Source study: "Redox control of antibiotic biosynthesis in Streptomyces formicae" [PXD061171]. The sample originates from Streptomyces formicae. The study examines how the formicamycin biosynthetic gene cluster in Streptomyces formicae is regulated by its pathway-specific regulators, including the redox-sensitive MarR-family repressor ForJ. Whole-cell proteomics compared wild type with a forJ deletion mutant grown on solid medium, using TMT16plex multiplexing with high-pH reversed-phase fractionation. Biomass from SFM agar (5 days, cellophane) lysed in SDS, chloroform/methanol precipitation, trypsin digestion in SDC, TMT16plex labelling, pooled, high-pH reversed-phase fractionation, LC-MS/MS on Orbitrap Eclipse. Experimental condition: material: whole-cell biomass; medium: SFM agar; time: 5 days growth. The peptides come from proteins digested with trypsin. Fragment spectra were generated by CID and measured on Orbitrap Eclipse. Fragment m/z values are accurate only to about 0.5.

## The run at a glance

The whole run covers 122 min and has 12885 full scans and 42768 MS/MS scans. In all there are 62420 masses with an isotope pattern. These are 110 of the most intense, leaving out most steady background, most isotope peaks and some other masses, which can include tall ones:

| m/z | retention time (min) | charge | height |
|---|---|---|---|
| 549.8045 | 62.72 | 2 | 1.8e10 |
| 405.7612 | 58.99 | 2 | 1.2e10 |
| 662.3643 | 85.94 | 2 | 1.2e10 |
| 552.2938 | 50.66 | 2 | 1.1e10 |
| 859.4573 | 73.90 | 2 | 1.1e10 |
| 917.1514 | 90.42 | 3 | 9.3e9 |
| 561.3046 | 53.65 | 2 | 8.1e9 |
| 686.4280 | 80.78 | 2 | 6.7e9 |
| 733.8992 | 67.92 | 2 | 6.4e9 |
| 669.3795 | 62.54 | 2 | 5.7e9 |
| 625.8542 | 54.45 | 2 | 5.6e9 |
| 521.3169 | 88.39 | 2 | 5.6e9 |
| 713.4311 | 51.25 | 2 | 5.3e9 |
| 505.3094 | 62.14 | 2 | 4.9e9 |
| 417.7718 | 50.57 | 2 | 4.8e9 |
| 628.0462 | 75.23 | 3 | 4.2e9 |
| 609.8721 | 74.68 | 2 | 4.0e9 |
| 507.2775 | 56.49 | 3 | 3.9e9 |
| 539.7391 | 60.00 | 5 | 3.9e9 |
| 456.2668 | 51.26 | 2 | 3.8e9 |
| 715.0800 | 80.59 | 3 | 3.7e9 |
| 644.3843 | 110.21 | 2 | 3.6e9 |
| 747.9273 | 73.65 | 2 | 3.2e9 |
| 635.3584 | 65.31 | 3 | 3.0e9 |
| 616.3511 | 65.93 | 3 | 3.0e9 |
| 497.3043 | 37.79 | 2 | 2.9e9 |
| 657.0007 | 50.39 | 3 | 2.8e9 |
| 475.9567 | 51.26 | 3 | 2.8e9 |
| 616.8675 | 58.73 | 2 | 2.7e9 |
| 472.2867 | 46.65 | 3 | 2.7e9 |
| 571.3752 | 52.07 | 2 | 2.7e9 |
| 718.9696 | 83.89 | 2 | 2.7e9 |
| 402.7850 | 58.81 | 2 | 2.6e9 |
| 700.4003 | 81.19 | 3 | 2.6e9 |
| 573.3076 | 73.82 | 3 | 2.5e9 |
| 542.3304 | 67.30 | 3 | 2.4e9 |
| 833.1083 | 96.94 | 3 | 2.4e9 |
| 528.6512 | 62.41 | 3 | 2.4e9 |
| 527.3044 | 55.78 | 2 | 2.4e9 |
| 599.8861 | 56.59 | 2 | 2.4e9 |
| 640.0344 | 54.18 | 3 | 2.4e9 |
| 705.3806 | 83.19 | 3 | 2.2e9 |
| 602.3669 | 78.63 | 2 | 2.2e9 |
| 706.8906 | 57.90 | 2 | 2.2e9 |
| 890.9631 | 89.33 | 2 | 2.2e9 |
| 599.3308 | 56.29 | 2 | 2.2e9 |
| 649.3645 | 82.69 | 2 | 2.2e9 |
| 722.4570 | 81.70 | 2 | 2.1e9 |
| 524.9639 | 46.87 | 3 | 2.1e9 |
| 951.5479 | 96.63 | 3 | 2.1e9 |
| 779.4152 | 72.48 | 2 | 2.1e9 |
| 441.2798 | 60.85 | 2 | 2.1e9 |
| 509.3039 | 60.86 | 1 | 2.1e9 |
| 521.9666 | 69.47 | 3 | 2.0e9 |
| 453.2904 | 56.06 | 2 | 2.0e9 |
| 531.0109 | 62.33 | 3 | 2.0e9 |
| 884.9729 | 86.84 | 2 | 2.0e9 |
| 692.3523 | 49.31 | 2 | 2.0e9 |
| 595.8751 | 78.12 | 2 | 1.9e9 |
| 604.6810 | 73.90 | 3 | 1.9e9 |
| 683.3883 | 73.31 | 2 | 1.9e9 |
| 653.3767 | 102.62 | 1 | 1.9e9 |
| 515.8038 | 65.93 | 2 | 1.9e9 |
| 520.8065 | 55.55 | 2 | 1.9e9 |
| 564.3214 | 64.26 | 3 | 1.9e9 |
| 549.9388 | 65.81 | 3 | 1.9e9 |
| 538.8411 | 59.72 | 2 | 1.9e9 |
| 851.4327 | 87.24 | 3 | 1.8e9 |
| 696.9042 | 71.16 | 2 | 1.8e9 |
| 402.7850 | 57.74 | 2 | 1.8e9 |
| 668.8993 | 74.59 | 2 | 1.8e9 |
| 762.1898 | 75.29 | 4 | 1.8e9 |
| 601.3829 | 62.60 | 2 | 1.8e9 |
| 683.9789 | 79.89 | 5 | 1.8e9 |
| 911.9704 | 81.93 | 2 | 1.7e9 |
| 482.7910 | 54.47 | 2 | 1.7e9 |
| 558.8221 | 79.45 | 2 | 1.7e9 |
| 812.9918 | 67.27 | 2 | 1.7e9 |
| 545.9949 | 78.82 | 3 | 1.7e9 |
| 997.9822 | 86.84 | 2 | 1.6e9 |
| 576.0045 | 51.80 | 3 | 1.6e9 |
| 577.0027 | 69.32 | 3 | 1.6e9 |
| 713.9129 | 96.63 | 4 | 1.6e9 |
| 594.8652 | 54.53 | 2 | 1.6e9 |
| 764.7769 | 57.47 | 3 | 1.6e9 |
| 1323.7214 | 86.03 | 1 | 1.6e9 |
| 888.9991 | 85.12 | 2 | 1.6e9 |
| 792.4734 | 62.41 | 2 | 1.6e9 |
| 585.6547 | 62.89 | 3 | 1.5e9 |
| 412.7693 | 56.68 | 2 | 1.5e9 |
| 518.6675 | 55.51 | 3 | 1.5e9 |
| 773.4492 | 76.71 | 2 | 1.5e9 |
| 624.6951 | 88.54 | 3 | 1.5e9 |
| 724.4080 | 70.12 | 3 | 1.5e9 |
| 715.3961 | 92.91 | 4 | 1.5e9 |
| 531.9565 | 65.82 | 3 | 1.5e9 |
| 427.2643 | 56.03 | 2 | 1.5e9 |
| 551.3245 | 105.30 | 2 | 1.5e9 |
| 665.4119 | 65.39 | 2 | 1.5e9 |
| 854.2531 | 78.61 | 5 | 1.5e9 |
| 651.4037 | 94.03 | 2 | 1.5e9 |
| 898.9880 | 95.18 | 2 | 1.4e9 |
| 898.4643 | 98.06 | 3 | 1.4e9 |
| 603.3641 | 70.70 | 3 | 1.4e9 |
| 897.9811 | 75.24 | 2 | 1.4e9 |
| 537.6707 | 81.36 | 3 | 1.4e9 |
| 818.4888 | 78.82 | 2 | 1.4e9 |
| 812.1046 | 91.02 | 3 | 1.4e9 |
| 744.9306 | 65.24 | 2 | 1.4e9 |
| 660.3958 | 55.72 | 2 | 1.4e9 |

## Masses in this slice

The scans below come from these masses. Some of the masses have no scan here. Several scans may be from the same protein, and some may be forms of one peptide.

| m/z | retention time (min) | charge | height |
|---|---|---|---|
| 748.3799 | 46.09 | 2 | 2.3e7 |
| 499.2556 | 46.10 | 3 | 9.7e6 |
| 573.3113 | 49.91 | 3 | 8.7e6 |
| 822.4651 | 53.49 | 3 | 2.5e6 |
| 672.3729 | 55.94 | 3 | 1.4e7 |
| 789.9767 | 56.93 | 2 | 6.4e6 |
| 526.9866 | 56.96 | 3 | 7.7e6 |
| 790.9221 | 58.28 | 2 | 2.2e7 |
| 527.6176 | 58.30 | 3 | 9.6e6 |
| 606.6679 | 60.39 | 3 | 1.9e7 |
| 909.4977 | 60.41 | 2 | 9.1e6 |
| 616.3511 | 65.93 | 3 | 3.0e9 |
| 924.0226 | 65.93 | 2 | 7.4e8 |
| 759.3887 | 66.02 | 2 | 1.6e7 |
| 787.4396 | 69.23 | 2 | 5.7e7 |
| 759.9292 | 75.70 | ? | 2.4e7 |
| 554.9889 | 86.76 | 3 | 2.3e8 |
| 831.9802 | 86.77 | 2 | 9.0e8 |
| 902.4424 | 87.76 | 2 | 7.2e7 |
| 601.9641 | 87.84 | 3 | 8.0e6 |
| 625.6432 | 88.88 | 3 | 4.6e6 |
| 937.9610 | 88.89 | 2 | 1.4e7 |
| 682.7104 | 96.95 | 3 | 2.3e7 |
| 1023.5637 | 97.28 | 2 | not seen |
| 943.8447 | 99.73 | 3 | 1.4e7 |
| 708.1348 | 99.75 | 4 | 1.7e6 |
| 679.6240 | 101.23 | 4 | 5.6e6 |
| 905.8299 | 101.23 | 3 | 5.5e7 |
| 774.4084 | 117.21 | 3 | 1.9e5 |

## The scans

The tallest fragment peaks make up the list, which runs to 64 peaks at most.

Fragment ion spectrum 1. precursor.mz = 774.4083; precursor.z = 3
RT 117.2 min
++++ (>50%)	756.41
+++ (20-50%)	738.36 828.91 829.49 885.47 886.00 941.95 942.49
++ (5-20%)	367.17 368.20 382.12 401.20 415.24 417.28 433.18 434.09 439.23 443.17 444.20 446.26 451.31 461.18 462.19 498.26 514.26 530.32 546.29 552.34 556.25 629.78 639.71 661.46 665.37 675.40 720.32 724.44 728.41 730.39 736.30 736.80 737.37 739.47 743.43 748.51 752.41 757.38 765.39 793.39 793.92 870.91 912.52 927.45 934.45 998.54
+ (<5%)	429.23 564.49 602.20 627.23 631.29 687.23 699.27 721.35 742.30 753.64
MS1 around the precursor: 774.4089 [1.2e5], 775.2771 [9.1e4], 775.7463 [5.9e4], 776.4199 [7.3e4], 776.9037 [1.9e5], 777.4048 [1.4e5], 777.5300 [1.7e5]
Possible identities:
1) (tmtpro)-C(cam)ETTAMLFDVLALLPEPP, probability 90%
Source protein: Methyltransferase (KY5_6657, A0A291QJQ8)
Labelled peaks: 439.23 = y4; 552.34 = y5; 665.37 = y6; 736.80 = b10(2+); 793.39 = b11(2+); 828.91 = b12(2+); 885.47 = b13(2+); 941.95 = b14(2+); 998.54 = b6

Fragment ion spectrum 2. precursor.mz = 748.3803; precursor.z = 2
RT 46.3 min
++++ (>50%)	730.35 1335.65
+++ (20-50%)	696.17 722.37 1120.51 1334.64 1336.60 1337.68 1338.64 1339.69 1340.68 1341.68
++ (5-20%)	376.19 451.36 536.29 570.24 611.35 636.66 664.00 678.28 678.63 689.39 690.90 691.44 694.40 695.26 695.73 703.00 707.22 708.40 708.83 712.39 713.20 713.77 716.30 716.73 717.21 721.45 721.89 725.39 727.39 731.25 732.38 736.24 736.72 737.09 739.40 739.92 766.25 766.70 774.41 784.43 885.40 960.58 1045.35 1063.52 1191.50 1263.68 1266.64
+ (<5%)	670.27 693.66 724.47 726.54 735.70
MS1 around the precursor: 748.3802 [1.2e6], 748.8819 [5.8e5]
Possible identities:
1) (tmtpro)-AC(cam)GEYC(cam)K(tmtpro), probability 55%
Source protein: Dipeptide-binding ABC transporter, periplasmic substrate-binding component (KY5_5211, A0A291QEU3), if the peptide is right
Labelled peaks: 376.19 = b1; 451.36 = y1; 536.29 = b2; 611.35 = y2; 694.40 = a4; 722.37 = b4; 739.40 = p-H2O(2+); 774.41 = y3; 885.40 = b5; 960.58 = y5; 1045.35 = b6; 1120.51 = y6

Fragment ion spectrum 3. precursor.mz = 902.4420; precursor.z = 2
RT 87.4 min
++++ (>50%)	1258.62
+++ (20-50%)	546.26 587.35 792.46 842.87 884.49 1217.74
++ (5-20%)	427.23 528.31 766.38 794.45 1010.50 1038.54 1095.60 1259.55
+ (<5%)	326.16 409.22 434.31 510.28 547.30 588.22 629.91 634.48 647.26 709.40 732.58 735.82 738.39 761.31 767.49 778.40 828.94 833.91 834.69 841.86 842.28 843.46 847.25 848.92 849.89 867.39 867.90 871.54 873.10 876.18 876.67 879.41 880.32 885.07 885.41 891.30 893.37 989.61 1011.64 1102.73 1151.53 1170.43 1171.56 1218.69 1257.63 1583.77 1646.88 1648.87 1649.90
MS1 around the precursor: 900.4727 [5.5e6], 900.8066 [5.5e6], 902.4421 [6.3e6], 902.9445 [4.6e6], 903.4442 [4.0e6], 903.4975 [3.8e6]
Possible identities:
1) (tmtpro)-ELSC(cam)PFGYPDLTT, probability 99%
Source protein: Methyltransferase (KY5_6657, A0A291QJQ8)
Labelled peaks: 434.31 = b1; 528.31 = y5-H2O; 546.26 = y5; 709.40 = y6; 794.45 = b4; 1010.50 = y9; 1011.64 = y9 iso1; 1038.54 = b6; 1095.60 = b7; 1170.43 = y10; 1171.56 = y10 iso1; 1257.63 = y11; 1258.62 = b8; 1259.55 = b8 iso1; 1583.77 = b11

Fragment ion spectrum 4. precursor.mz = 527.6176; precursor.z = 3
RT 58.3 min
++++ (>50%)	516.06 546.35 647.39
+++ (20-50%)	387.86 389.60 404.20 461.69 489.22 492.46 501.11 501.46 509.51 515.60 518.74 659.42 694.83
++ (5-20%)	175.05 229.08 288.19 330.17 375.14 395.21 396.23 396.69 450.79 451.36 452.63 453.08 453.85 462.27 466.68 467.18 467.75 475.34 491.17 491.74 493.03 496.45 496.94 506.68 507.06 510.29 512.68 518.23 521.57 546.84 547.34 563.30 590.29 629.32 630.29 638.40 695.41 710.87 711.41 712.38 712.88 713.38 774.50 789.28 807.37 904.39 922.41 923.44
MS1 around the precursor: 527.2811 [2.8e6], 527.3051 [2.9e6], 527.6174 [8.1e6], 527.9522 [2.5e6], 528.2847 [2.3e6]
Possible identities:
1) (tmtpro)-VAAIDC(cam)GTNSIR, probability 99%
Source protein: Exopolyphosphatase (KY5_3290c, A0A291Q9R7)
Labelled peaks: 175.05 = y1; 288.19 = y2; 375.14 = y3; 404.20 = y7(2+) or b1; 461.69 = y8(2+); 467.75 = b6(2+); 475.34 = b2; 489.22 = y4; 496.45 = b7(2+); 518.74 = y9(2+); 546.35 = b3; 546.84 = b8(2+); 590.29 = y5; 638.40 = b10-H2O(2+); 647.39 = y6 or b10(2+); 659.42 = b4; 694.83 = b11-H2O(2+); 774.50 = b5; 807.37 = y7; 922.41 = y8; 923.44 = y8 iso1

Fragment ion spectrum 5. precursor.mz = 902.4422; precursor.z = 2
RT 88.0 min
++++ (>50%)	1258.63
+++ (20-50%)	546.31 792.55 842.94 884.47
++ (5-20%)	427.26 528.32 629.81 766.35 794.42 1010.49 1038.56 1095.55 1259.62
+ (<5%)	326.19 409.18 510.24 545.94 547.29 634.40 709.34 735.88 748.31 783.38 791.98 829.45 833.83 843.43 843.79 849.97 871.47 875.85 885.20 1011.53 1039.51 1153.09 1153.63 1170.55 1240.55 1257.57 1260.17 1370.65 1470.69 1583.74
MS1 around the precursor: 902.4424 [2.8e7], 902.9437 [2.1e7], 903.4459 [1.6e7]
Same precursor as scan 3. Recurring here: that scan's b7, b8, b11, y5, y6, y9, y10 and y11.
Possible identities:
1) (tmtpro)-ELSC(cam)PFGYPDLTT, probability 99%
Source protein: Methyltransferase (KY5_6657, A0A291QJQ8)
Labelled peaks: 528.32 = y5-H2O; 546.31 = y5; 634.40 = b3; 709.34 = y6; 748.31 = y7-H2O; 766.35 = y7; 794.42 = b4; 1010.49 = y9; 1011.53 = y9 iso1; 1038.56 = b6; 1039.51 = b6 iso1; 1095.55 = b7; 1170.55 = y10; 1257.57 = y11; 1258.63 = b8; 1259.62 = b8 iso1; 1470.69 = b10; 1583.74 = b11

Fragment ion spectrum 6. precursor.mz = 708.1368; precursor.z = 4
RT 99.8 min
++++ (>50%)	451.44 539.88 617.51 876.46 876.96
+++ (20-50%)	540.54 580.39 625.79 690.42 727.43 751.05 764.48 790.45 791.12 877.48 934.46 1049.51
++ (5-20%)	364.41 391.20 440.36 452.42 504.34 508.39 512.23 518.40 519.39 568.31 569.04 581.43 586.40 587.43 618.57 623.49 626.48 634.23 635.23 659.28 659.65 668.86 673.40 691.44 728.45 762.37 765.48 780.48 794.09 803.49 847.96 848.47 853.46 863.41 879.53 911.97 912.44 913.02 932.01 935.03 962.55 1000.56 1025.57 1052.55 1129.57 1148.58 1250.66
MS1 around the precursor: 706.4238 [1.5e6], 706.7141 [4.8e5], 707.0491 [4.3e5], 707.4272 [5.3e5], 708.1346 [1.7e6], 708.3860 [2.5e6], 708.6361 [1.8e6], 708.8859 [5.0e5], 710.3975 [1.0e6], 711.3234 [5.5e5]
Possible identities:
1) (tmtpro)-NVVFDQAGDPVLSDIEVFEK(tmtpro), probability 99%
Source protein: Dipeptide-binding ABC transporter, periplasmic substrate-binding component (KY5_5211, A0A291QEU3)
Labelled peaks: 364.41 = y3(2+); 391.20 = a1; 451.44 = y1; 452.42 = y1 iso1; 518.40 = b2; 539.88 = b7(2+); 580.39 = y2; 581.43 = y2 iso1; 617.51 = b3; 618.57 = b3 iso1; 727.43 = y3; 728.45 = y3 iso1; 764.48 = b4; 765.48 = b4 iso1; 780.48 = b12(2+); 790.45 = y11(2+); 847.96 = y12(2+); 876.96 = y13(2+); 879.53 = b5; 911.97 = y14(2+); 1250.66 = b9

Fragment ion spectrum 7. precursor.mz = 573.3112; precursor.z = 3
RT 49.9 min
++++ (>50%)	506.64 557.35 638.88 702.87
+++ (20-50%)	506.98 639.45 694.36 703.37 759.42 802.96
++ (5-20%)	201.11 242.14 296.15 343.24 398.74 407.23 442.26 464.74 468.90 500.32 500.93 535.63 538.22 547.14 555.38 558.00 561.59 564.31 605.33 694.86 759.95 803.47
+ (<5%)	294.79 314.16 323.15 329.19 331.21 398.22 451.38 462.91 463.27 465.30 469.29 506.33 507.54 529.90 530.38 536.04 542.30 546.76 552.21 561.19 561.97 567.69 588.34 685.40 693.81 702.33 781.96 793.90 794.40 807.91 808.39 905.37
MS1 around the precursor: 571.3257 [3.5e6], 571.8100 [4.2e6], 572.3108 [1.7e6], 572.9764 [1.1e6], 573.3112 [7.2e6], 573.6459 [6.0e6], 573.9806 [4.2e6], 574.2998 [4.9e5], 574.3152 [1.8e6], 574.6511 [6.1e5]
Possible identities:
1) ISIQYNADQPHK(tmtpro), probability 99%
Source protein: Dipeptide-binding ABC transporter, periplasmic substrate-binding component (KY5_5211, A0A291QEU3)
Labelled peaks: 201.11 = b2; 296.15 = b3-H2O; 314.16 = b3; 343.24 = y3(2+); 442.26 = b4; 451.38 = y1; 464.74 = y5(2+); 500.32 = y6(2+); 506.64 = y10(3+); 557.35 = y7(2+); 605.33 = b5; 638.88 = y8(2+); 685.40 = y3; 702.87 = y9(2+); 759.42 = y10(2+); 802.96 = y11(2+); 905.37 = b8

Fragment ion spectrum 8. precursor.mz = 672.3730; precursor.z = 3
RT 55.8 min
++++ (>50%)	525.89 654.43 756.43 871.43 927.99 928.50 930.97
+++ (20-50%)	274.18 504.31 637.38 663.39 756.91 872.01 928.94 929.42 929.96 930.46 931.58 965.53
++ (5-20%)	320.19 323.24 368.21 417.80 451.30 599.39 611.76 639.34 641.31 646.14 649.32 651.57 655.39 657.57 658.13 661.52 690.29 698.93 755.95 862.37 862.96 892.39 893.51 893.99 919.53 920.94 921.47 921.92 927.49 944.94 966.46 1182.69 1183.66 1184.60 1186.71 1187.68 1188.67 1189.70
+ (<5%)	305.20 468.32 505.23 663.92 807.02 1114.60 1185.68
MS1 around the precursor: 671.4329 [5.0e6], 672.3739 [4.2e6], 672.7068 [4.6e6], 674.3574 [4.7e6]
Possible identities:
1) (tmtpro)-PK(tmtpro)TDFQADTEVR, probability 99%
Source protein: Dipeptide-binding ABC transporter, periplasmic substrate-binding component (KY5_5211, A0A291QEU3)
Labelled peaks: 274.18 = y2; 417.80 = b2(2+); 468.32 = b3(2+); 504.31 = y4; 505.23 = y4 iso1; 525.89 = b4(2+); 599.39 = b5(2+); 654.43 = b6-H2O(2+); 663.39 = b6(2+); 690.29 = y6; 698.93 = b7(2+); 756.43 = b8(2+); 807.02 = b9(2+); 871.43 = b10(2+); 920.94 = b11(2+); 965.53 = y8; 966.46 = y8 iso1

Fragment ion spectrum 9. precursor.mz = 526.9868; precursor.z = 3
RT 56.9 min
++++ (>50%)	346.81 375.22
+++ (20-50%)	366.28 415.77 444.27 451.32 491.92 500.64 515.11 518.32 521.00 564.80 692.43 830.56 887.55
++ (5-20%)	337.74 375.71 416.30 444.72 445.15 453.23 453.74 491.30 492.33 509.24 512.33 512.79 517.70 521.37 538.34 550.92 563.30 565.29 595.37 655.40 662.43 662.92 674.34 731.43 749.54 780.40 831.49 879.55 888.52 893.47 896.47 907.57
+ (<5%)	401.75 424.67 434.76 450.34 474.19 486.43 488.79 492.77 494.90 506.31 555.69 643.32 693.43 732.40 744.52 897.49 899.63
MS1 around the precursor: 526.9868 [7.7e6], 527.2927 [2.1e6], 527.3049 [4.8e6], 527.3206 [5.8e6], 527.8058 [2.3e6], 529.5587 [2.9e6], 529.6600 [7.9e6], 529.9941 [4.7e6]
Possible identities:
1) (tmtpro)-LGQAGVGPGSK(tmtpro), probability 99%
Source protein: Methyltransferase (KY5_6657, A0A291QJQ8)
Labelled peaks: 346.81 = y4(2+); 366.28 = b5(2+) or y5-H2O(2+); 375.22 = y5(2+); 415.77 = b6(2+) or y6-H2O(2+); 424.67 = y6(2+); 444.27 = b7(2+); 451.32 = y1; 453.23 = y7(2+); 488.79 = y8(2+); 538.34 = y2; 564.80 = b10(2+); 595.37 = y3; 674.34 = b4 or y4-H2O; 692.43 = y4; 693.43 = y4 iso1; 731.43 = b5; 749.54 = y5; 830.56 = b6; 831.49 = b6 iso1; 887.55 = b7; 888.52 = b7 iso1

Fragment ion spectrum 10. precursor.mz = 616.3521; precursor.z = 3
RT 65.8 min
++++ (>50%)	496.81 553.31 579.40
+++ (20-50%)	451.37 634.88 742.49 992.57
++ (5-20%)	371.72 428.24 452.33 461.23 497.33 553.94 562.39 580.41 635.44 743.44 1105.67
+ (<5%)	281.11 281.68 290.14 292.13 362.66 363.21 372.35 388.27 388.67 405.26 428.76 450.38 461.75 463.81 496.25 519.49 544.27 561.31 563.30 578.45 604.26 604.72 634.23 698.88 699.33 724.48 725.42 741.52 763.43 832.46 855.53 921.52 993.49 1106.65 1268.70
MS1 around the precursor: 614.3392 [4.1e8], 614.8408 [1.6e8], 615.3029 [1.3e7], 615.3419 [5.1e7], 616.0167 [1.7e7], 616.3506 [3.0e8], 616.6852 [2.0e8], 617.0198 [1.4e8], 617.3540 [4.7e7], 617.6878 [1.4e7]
Possible identities:
1) (tmtpro)-TIDESAALYQK(tmtpro), probability 99%
Source protein: Dipeptide-binding ABC transporter, periplasmic substrate-binding component (KY5_5211, A0A291QEU3)
Labelled peaks: 290.14 = y2(2+); 371.72 = y3(2+); 428.24 = y4(2+); 451.37 = y1; 452.33 = y1 iso1; 461.23 = b6(2+); 463.81 = y5(2+); 496.81 = b7(2+); 553.31 = b8(2+); 561.31 = y2-H2O; 562.39 = y2-NH3; 563.30 = y2-NH3 iso1; 579.40 = y2; 580.41 = y2 iso1; 634.88 = b9(2+); 698.88 = b10(2+); 725.42 = y3-NH3; 742.49 = y3; 743.44 = y3 iso1; 763.43 = b4; 855.53 = y4; 921.52 = b6; 992.57 = b7; 993.49 = b7 iso1; 1105.67 = b8; 1106.65 = b8 iso1; 1268.70 = b9

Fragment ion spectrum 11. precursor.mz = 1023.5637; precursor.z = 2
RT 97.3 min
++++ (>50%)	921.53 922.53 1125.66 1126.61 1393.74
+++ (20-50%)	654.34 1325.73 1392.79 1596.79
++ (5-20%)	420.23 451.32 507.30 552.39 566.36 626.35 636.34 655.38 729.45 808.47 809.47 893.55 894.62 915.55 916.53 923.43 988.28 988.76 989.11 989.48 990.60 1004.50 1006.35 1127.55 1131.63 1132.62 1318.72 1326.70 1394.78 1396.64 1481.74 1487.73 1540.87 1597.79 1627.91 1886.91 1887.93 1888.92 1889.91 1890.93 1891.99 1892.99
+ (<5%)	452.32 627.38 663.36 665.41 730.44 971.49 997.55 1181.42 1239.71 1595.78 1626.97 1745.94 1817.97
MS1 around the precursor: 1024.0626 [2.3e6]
Possible identities:
1) (tmtpro)-DSFPGIPLWYN(deam)K(tmtpro), probability 95%
Source protein: Dipeptide-binding ABC transporter, periplasmic substrate-binding component (KY5_5211, A0A291QEU3)
Labelled peaks: 420.23 = b1; 451.32 = y1; 452.32 = y1 iso1; 507.30 = b2; 566.36 = y2; 626.35 = a3; 636.34 = b3-H2O; 654.34 = b3; 655.38 = b3 iso1; 729.45 = y3; 730.44 = y3 iso1; 808.47 = b5; 809.47 = b5 iso1; 893.55 = a6; 915.55 = y4; 916.53 = y4 iso1; 921.53 = b6; 990.60 = a7; 1125.66 = y6; 1131.63 = b8; 1392.79 = y9; 1595.78 = b11; 1626.97 = y11

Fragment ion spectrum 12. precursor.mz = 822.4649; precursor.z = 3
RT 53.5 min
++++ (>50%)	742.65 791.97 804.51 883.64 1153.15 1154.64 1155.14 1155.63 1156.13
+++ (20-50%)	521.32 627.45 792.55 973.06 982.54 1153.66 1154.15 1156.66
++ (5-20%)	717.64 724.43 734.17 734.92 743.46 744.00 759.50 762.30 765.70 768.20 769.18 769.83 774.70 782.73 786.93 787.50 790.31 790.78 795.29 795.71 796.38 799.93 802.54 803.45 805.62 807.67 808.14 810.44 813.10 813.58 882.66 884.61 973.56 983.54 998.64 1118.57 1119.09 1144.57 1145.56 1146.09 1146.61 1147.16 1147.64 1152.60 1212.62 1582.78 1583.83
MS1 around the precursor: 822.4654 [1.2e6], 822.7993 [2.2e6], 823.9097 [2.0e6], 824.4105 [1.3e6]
Possible identities:
1) (tmtpro)-TDFQADTEVRDK(tmtpro)K(tmtpro), probability 99%
Source protein: Dipeptide-binding ABC transporter, periplasmic substrate-binding component (KY5_5211, A0A291QEU3)
Labelled peaks: 521.32 = b2; 627.45 = y5(2+); 742.65 = y7(2+); 791.97 = b11(2+); 796.38 = b4; 799.93 = y8(2+); 883.64 = y2; 884.61 = y2 iso1; 973.06 = y11(2+); 982.54 = b6; 983.54 = b6 iso1; 998.64 = y3; 1154.64 = y4; 1212.62 = b8; 1582.78 = b11; 1583.83 = b11 iso1

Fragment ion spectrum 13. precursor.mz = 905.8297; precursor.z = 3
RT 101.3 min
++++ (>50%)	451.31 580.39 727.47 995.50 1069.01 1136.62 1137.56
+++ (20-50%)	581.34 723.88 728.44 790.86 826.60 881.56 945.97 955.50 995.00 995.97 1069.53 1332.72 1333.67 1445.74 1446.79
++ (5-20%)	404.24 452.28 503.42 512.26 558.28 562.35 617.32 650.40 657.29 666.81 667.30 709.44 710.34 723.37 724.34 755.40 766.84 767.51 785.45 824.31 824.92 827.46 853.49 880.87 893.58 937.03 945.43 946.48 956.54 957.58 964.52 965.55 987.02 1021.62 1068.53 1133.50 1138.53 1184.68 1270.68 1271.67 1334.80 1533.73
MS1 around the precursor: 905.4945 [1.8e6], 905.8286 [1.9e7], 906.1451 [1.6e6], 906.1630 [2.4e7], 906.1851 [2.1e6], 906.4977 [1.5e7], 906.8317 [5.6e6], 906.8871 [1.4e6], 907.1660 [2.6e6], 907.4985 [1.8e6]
Against scan 6, this peptide measures about 114.05 Da lighter. The peaks in common include scan 6's y1, y2, y3 and y11(2+). Moved by the same mass, divided by the ion's charge: that scan's b2 to 404.24 (b1 here), b3 to 503.42 (b2 here), b4 to 650.40 (b3 here), b9 to 1136.62 (b8 here), b12(2+) to 723.88 (b11(2+) here).
Possible identities:
1) (tmtpro)-VVFDQAGDPVLSDIEVFEK(tmtpro), probability 99%
Source protein: Dipeptide-binding ABC transporter, periplasmic substrate-binding component (KY5_5211, A0A291QEU3)
Labelled peaks: 404.24 = b1; 451.31 = y1; 452.28 = y1 iso1; 503.42 = b2; 562.35 = y2-H2O; 580.39 = y2; 581.34 = y2 iso1; 617.32 = b9(2+); 650.40 = b3; 666.81 = b10(2+); 709.44 = y3-H2O; 723.88 = b11(2+); 727.47 = y3; 728.44 = y3 iso1; 766.84 = b12(2+); 790.86 = y11(2+); 824.92 = b13(2+); 826.60 = y4; 827.46 = y4 iso1; 880.87 = b14(2+); 893.58 = b5; 945.97 = b15(2+); 955.50 = y5; 956.54 = y5 iso1; 964.52 = b6; 995.50 = b16(2+); 1021.62 = b7; 1069.01 = b17(2+); 1133.50 = b18(2+); 1136.62 = b8; 1137.56 = b8 iso1; 1270.68 = y8; 1271.67 = y8 iso1; 1332.72 = b10; 1333.67 = b10 iso1; 1445.74 = b11

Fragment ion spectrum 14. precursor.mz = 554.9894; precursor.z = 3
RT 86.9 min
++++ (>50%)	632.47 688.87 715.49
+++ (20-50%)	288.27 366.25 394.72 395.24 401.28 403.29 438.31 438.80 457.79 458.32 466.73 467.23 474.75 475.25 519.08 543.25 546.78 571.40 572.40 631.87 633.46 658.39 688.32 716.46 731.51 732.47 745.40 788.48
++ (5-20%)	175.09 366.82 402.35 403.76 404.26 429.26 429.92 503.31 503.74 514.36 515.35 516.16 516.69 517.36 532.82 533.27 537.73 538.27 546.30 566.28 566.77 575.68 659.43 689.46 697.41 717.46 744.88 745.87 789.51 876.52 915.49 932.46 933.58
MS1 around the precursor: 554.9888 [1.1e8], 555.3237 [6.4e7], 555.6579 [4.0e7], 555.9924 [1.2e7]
Possible identities:
1) (tmtpro)-VLDVGC(cam)GSGLLLR, probability 99%
Source protein: Methyltransferase (KY5_6657, A0A291QJQ8)
Labelled peaks: 175.09 = y1; 288.27 = y2; 401.28 = y3; 402.35 = y3 iso1; 438.31 = y8(2+); 467.23 = y9(2+); 474.75 = b6(2+); 503.31 = b7(2+); 514.36 = y4; 517.36 = b2; 537.73 = b8-H2O(2+); 546.78 = b8(2+); 571.40 = y5; 572.40 = y5 iso1; 575.68 = b9(2+); 631.87 = b10(2+); 632.47 = b3; 633.46 = b3 iso1; 658.39 = y6; 659.43 = y6 iso1; 688.87 = b11(2+); 697.41 = y7-H2O; 715.49 = y7; 731.51 = b4; 732.47 = b4 iso1; 745.40 = b12(2+); 788.48 = b5; 789.51 = b5 iso1; 915.49 = y9-NH3; 932.46 = y9

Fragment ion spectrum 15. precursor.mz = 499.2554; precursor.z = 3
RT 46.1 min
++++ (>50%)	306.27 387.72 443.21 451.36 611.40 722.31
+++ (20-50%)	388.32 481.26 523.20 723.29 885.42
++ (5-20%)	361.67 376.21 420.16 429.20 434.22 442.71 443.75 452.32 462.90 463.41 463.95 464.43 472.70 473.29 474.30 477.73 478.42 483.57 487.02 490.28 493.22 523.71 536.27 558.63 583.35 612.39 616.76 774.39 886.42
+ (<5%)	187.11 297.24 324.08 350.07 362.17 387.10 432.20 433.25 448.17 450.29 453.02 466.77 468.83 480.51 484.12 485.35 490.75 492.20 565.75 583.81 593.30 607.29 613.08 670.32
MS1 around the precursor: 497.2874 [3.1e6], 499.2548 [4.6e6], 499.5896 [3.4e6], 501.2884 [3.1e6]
Possible identities:
1) (tmtpro)-AC(cam)GEYC(cam)K(tmtpro), probability 99%
Source protein: Dipeptide-binding ABC transporter, periplasmic substrate-binding component (KY5_5211, A0A291QEU3)
Labelled peaks: 306.27 = y2(2+); 361.67 = b4(2+); 376.21 = b1; 387.72 = y3(2+); 434.22 = y1-NH3 or b5-H2O(2+); 443.21 = b5(2+); 451.36 = y1; 523.20 = b6(2+); 536.27 = b2; 593.30 = b3; 611.40 = y2; 612.39 = y2 iso1; 722.31 = b4; 723.29 = b4 iso1; 774.39 = y3; 885.42 = b5; 886.42 = b5 iso1

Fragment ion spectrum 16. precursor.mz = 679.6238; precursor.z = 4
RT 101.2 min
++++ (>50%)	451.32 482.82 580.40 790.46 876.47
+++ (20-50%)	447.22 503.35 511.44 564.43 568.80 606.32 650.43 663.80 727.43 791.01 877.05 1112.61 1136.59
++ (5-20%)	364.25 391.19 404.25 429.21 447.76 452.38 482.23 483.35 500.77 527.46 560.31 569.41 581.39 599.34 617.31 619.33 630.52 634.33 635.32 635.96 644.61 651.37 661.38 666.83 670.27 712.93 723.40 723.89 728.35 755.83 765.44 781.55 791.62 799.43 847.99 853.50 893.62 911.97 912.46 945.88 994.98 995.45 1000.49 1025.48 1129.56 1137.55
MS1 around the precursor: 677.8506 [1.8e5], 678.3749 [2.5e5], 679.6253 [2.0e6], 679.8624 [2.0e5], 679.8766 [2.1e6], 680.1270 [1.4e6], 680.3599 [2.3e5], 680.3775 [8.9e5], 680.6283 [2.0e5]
Same neutral mass as scan 13, at another charge and at about the same time. The peaks in common include scan 13's b8, b9(2+), b10(2+), b11(2+), y1, y2, y3 and y11(2+).
Possible identities:
1) (tmtpro)-VVFDQAGDPVLSDIEVFEK(tmtpro), probability 99%
Source protein: Dipeptide-binding ABC transporter, periplasmic substrate-binding component (KY5_5211, A0A291QEU3)
Labelled peaks: 364.25 = y3(2+); 404.25 = b1; 447.22 = b5(2+); 451.32 = y1; 452.38 = y1 iso1; 503.35 = b2; 568.80 = b8(2+); 580.40 = y2; 581.39 = y2 iso1; 617.31 = b9(2+); 635.96 = y8(2+); 650.43 = b3; 651.37 = b3 iso1; 666.83 = b10(2+); 723.40 = b11(2+); 727.43 = y3; 728.35 = y3 iso1; 765.44 = b4; 781.55 = y11-H2O(2+); 790.46 = y11(2+); 847.99 = y12(2+); 876.47 = y13(2+); 893.62 = b5; 912.46 = y14(2+); 994.98 = b16(2+); 1136.59 = b8; 1137.55 = b8 iso1

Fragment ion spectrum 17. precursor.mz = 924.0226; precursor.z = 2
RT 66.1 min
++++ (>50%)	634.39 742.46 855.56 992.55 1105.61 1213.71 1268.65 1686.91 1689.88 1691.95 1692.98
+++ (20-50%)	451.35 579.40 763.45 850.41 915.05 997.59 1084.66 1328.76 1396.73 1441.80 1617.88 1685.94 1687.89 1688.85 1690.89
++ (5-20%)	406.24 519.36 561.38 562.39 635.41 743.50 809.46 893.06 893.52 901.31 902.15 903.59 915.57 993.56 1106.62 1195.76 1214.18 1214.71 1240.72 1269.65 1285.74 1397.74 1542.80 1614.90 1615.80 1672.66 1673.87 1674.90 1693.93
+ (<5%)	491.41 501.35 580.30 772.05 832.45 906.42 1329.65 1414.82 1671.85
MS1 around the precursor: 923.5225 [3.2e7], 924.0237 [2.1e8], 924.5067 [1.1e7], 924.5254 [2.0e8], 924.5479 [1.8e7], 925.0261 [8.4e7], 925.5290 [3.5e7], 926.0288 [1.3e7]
The same neutral mass as scan 10, in a different charge state and at about the same time. Recurring here: scan 10's b4, b7, b8, b9, y1, y2, y3 and y4.
Possible identities:
1) (tmtpro)-TIDESAALYQK(tmtpro), probability 99%
Source protein: Dipeptide-binding ABC transporter, periplasmic substrate-binding component (KY5_5211, A0A291QEU3)
Labelled peaks: 406.24 = b1; 451.35 = y1; 491.41 = a2; 501.35 = b2-H2O; 519.36 = b2; 561.38 = y2-H2O; 562.39 = y2-NH3; 579.40 = y2; 580.30 = y2 iso1; 634.39 = b3; 635.41 = b3 iso1; 742.46 = y3; 743.50 = y3 iso1; 763.45 = b4; 832.45 = b5-H2O; 850.41 = b5; 855.56 = y4; 893.52 = a6; 903.59 = b6-H2O; 915.05 = p-H2O(2+); 992.55 = b7; 993.56 = b7 iso1; 997.59 = y6; 1084.66 = y7; 1105.61 = b8; 1106.62 = b8 iso1; 1195.76 = y8-H2O; 1213.71 = y8; 1240.72 = a9; 1268.65 = b9; 1269.65 = b9 iso1; 1328.76 = y9; 1329.65 = y9 iso1; 1396.73 = b10; 1397.74 = b10 iso1; 1441.80 = y10

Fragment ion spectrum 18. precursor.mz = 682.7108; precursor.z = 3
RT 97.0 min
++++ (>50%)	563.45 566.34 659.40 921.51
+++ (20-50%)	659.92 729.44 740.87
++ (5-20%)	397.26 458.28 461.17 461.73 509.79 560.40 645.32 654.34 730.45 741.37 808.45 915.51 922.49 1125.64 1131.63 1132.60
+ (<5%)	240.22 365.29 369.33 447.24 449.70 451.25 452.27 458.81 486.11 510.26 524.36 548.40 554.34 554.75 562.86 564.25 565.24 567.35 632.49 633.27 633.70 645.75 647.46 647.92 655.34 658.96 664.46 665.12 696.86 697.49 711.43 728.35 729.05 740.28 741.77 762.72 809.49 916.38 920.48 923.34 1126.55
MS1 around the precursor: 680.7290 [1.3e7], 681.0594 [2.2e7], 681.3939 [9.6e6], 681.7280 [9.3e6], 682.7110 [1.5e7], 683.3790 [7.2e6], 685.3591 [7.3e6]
Same neutral mass as scan 11, in a different charge state and at about the same time. Recurring here: scan 11's b5, b6, b8, y1, y2, y3, y4 and y6.
Possible identities:
1) (tmtpro)-DSFPGIPLWYN(deam)K(tmtpro), probability 98%
Source protein: Dipeptide-binding ABC transporter, periplasmic substrate-binding component (KY5_5211, A0A291QEU3)
Labelled peaks: 451.25 = y1; 458.28 = y4(2+); 461.17 = b6(2+); 509.79 = b7(2+); 563.45 = y6(2+); 566.34 = y2; 567.35 = y2 iso1; 654.34 = b3; 655.34 = b3 iso1; 659.40 = b9(2+); 711.43 = y3-H2O; 729.44 = y3; 730.45 = y3 iso1; 740.87 = b10(2+); 808.45 = b5; 809.49 = b5 iso1; 915.51 = y4; 916.38 = y4 iso1; 921.51 = b6; 922.49 = b6 iso1; 1125.64 = y6; 1126.55 = y6 iso1; 1131.63 = b8; 1132.60 = b8 iso1

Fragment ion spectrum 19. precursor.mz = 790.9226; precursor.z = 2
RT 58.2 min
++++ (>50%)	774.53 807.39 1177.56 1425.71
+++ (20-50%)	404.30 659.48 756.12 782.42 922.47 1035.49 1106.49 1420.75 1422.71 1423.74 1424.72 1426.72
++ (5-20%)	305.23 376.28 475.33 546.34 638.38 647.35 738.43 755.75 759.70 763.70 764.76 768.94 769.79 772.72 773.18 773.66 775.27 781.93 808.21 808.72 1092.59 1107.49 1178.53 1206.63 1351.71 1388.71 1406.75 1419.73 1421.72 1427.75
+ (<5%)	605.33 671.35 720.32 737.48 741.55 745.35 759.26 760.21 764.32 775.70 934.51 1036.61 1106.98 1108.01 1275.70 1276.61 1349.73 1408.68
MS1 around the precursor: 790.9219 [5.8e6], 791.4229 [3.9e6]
Same neutral mass as scan 4, at another charge and at about the same time. Shared peaks include that scan's b2, b3, b4, b5, y7 and y8.
Possible identities:
1) (tmtpro)-VAAIDC(cam)GTNSIR, probability 99%
Source protein: Exopolyphosphatase (KY5_3290c, A0A291Q9R7)
Labelled peaks: 376.28 = a1; 404.30 = b1; 475.33 = b2; 546.34 = b3; 647.35 = y6; 659.48 = b4; 774.53 = b5; 781.93 = p-H2O(2+); 807.39 = y7; 808.21 = y7 iso1; 922.47 = y8; 934.51 = b6; 1035.49 = y9; 1036.61 = y9 iso1; 1092.59 = b8; 1106.49 = y10; 1177.56 = y11; 1178.53 = y11 iso1; 1206.63 = b9; 1275.70 = b10-H2O; 1276.61 = b10-NH3; 1388.71 = b11-H2O; 1406.75 = b11

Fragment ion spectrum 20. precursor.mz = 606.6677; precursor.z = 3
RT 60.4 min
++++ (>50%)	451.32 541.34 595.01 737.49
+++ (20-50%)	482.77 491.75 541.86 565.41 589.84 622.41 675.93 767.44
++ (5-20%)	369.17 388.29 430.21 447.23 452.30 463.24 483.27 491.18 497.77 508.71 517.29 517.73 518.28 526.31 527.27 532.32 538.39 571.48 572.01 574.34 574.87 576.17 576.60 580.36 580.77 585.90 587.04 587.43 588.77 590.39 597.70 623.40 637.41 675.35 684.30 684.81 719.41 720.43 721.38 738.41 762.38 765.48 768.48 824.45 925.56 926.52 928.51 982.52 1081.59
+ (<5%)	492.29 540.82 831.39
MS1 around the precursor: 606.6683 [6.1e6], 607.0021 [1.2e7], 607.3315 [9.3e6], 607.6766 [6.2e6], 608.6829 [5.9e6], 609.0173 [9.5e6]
Possible identities:
1) (tmtpro)-ADLYGTGVDGNK(tmtpro), probability 99%
Source protein: Dipeptide-binding ABC transporter, periplasmic substrate-binding component (KY5_5211, A0A291QEU3)
Labelled peaks: 447.23 = y6(2+); 451.32 = y1; 452.30 = y1 iso1; 463.24 = b6(2+) or a2; 482.77 = b7-H2O(2+); 491.18 = b2; 491.75 = b7(2+); 497.77 = y7(2+); 517.29 = y8-H2O(2+); 526.31 = y8(2+); 532.32 = b8-H2O(2+); 541.34 = b8(2+); 565.41 = y2; 589.84 = b9-H2O(2+); 622.41 = y3; 623.40 = y3 iso1; 675.35 = b11-H2O(2+); 684.30 = b11(2+); 719.41 = y4-H2O; 720.43 = y4-NH3; 721.38 = y4-NH3 iso1; 737.49 = y4; 738.41 = y4 iso1; 767.44 = b4; 768.48 = b4 iso1; 824.45 = b5; 925.56 = b6; 926.52 = b6 iso1; 982.52 = b7; 1081.59 = b8

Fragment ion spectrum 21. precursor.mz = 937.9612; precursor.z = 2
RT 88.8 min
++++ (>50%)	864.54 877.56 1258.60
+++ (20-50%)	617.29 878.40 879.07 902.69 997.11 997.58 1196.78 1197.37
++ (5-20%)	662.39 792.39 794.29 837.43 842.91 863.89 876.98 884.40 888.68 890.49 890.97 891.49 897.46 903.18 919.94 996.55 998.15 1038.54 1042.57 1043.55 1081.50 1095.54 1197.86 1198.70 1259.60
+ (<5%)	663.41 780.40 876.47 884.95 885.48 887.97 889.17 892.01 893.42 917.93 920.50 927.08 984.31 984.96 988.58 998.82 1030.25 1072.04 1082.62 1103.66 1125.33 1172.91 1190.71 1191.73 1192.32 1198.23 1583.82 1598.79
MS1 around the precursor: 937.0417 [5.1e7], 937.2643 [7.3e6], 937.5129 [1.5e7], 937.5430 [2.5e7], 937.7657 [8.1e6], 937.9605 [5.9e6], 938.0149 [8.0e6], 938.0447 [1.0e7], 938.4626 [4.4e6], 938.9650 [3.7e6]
Compared with scan 5, the neutral mass is about 71.04 Da heavier. The peaks in common include scan 5's b4, b6, b7, b8 and b11. Moved by the same mass: that scan's y5 to 617.29 (y6 here), y6 to 780.40 (y7 here), y7 to 837.43 (y8 here), y9 to 1081.50 (y10 here).
Possible identities:
1) (tmtpro)-ELSC(cam)PFGYPDLTTA, probability 90%
Source protein: Methyltransferase (KY5_6657, A0A291QJQ8)
Labelled peaks: 617.29 = y6; 780.40 = y7; 794.29 = b4; 837.43 = y8; 891.49 = b5; 1038.54 = b6; 1081.50 = y10; 1082.62 = y10 iso1; 1095.54 = b7; 1258.60 = b8; 1259.60 = b8 iso1; 1583.82 = b11

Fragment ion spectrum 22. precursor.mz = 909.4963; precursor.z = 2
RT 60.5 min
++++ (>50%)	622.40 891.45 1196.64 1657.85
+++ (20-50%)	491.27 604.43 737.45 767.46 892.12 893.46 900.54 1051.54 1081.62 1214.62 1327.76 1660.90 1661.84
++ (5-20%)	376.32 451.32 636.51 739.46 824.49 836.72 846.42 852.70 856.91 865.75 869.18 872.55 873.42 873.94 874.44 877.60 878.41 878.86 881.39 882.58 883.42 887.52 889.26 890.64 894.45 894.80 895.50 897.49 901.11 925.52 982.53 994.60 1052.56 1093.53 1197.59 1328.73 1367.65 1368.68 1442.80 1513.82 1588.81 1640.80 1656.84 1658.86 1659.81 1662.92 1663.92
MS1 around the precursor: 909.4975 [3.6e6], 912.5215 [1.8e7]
Same neutral mass as scan 20, at another charge and at about the same time. Shared peaks include that scan's b4, b5, b6, b7, b8, y1, y3 and y4.
Possible identities:
1) (tmtpro)-ADLYGTGVDGNK(tmtpro), probability 99%
Source protein: Dipeptide-binding ABC transporter, periplasmic substrate-binding component (KY5_5211, A0A291QEU3)
Labelled peaks: 376.32 = b1; 451.32 = y1; 491.27 = b2; 604.43 = b3; 622.40 = y3; 737.45 = y4; 739.46 = a4; 767.46 = b4; 824.49 = b5; 893.46 = y6; 894.45 = y6 iso1; 897.49 = a6; 900.54 = p-H2O(2+); 925.52 = b6; 982.53 = b7; 994.60 = y7; 1051.54 = y8; 1052.56 = y8 iso1; 1081.62 = b8; 1196.64 = b9; 1214.62 = y9; 1327.76 = y10; 1328.73 = y10 iso1; 1367.65 = b11; 1368.68 = b11 iso1; 1442.80 = y11

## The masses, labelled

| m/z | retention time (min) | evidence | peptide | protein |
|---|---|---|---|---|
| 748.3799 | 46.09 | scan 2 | (tmtpro)-AC(cam)GEYC(cam)K(tmtpro) (uncertain) | Dipeptide-binding ABC transporter, periplasmic substrate-binding component (A0A291QEU3), if the peptide is right |
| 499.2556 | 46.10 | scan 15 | (tmtpro)-AC(cam)GEYC(cam)K(tmtpro) | Dipeptide-binding ABC transporter, periplasmic substrate-binding component (A0A291QEU3) |
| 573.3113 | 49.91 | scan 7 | ISIQYNADQPHK(tmtpro) | Dipeptide-binding ABC transporter, periplasmic substrate-binding component (A0A291QEU3) |
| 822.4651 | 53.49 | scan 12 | (tmtpro)-TDFQADTEVRDK(tmtpro)K(tmtpro) | Dipeptide-binding ABC transporter, periplasmic substrate-binding component (A0A291QEU3) |
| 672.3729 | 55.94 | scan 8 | (tmtpro)-PK(tmtpro)TDFQADTEVR | Dipeptide-binding ABC transporter, periplasmic substrate-binding component (A0A291QEU3) |
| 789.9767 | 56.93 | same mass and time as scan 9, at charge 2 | (tmtpro)-LGQAGVGPGSK(tmtpro) | Methyltransferase (A0A291QJQ8) |
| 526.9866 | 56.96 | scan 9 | (tmtpro)-LGQAGVGPGSK(tmtpro) | Methyltransferase (A0A291QJQ8) |
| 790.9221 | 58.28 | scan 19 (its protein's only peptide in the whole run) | (tmtpro)-VAAIDC(cam)GTNSIR | Exopolyphosphatase (A0A291Q9R7) (rests on one peptide) |
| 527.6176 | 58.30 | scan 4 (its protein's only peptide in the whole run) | (tmtpro)-VAAIDC(cam)GTNSIR | Exopolyphosphatase (A0A291Q9R7) (rests on one peptide) |
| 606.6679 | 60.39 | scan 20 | (tmtpro)-ADLYGTGVDGNK(tmtpro) | Dipeptide-binding ABC transporter, periplasmic substrate-binding component (A0A291QEU3) |
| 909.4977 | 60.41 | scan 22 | (tmtpro)-ADLYGTGVDGNK(tmtpro) | Dipeptide-binding ABC transporter, periplasmic substrate-binding component (A0A291QEU3) |
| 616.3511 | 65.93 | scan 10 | (tmtpro)-TIDESAALYQK(tmtpro) | Dipeptide-binding ABC transporter, periplasmic substrate-binding component (A0A291QEU3) |
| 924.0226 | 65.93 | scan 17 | (tmtpro)-TIDESAALYQK(tmtpro) | Dipeptide-binding ABC transporter, periplasmic substrate-binding component (A0A291QEU3) |
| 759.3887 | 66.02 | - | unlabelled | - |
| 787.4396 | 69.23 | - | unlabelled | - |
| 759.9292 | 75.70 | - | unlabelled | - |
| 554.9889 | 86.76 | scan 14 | (tmtpro)-VLDVGC(cam)GSGLLLR | Methyltransferase (A0A291QJQ8) |
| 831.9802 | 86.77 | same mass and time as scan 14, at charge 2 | (tmtpro)-VLDVGC(cam)GSGLLLR | Methyltransferase (A0A291QJQ8) |
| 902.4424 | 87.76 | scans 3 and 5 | (tmtpro)-ELSC(cam)PFGYPDLTT | Methyltransferase (A0A291QJQ8) |
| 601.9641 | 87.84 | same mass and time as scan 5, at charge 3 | (tmtpro)-ELSC(cam)PFGYPDLTT | Methyltransferase (A0A291QJQ8) |
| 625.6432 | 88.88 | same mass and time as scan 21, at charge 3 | (tmtpro)-ELSC(cam)PFGYPDLTTA | Methyltransferase (A0A291QJQ8) |
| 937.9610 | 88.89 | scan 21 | (tmtpro)-ELSC(cam)PFGYPDLTTA | Methyltransferase (A0A291QJQ8) |
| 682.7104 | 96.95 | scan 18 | (tmtpro)-DSFPGIPLWYN(deam)K(tmtpro) | Dipeptide-binding ABC transporter, periplasmic substrate-binding component (A0A291QEU3) |
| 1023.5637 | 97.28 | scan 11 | (tmtpro)-DSFPGIPLWYN(deam)K(tmtpro) | Dipeptide-binding ABC transporter, periplasmic substrate-binding component (A0A291QEU3) |
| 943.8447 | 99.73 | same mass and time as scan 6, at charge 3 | (tmtpro)-NVVFDQAGDPVLSDIEVFEK(tmtpro) | Dipeptide-binding ABC transporter, periplasmic substrate-binding component (A0A291QEU3) |
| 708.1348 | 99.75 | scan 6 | (tmtpro)-NVVFDQAGDPVLSDIEVFEK(tmtpro) | Dipeptide-binding ABC transporter, periplasmic substrate-binding component (A0A291QEU3) |
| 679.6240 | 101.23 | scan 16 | (tmtpro)-VVFDQAGDPVLSDIEVFEK(tmtpro) | Dipeptide-binding ABC transporter, periplasmic substrate-binding component (A0A291QEU3) |
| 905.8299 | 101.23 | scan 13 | (tmtpro)-VVFDQAGDPVLSDIEVFEK(tmtpro) | Dipeptide-binding ABC transporter, periplasmic substrate-binding component (A0A291QEU3) |
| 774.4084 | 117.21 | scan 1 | (tmtpro)-C(cam)ETTAMLFDVLALLPEPP | Methyltransferase (A0A291QJQ8) |

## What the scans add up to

- Scans 1, 3, 5, 9, 14 and 21: 5 peptides of Methyltransferase (KY5_6657, A0A291QJQ8). These scans cover residues 34-57, 147-164 and 194-207 of its 261 residues.
- Scans 6, 7, 8, 10, 11, 12, 13, 15, 16, 17, 18, 20 and 22: 9 peptides of Dipeptide-binding ABC transporter, periplasmic substrate-binding component (KY5_5211, A0A291QEU3). These scans cover residues 356-362, 383-394, 416-430, 452-463, 483-493, 500-511 and 522-541 of its 541 residues. Scan 2 may belong here too.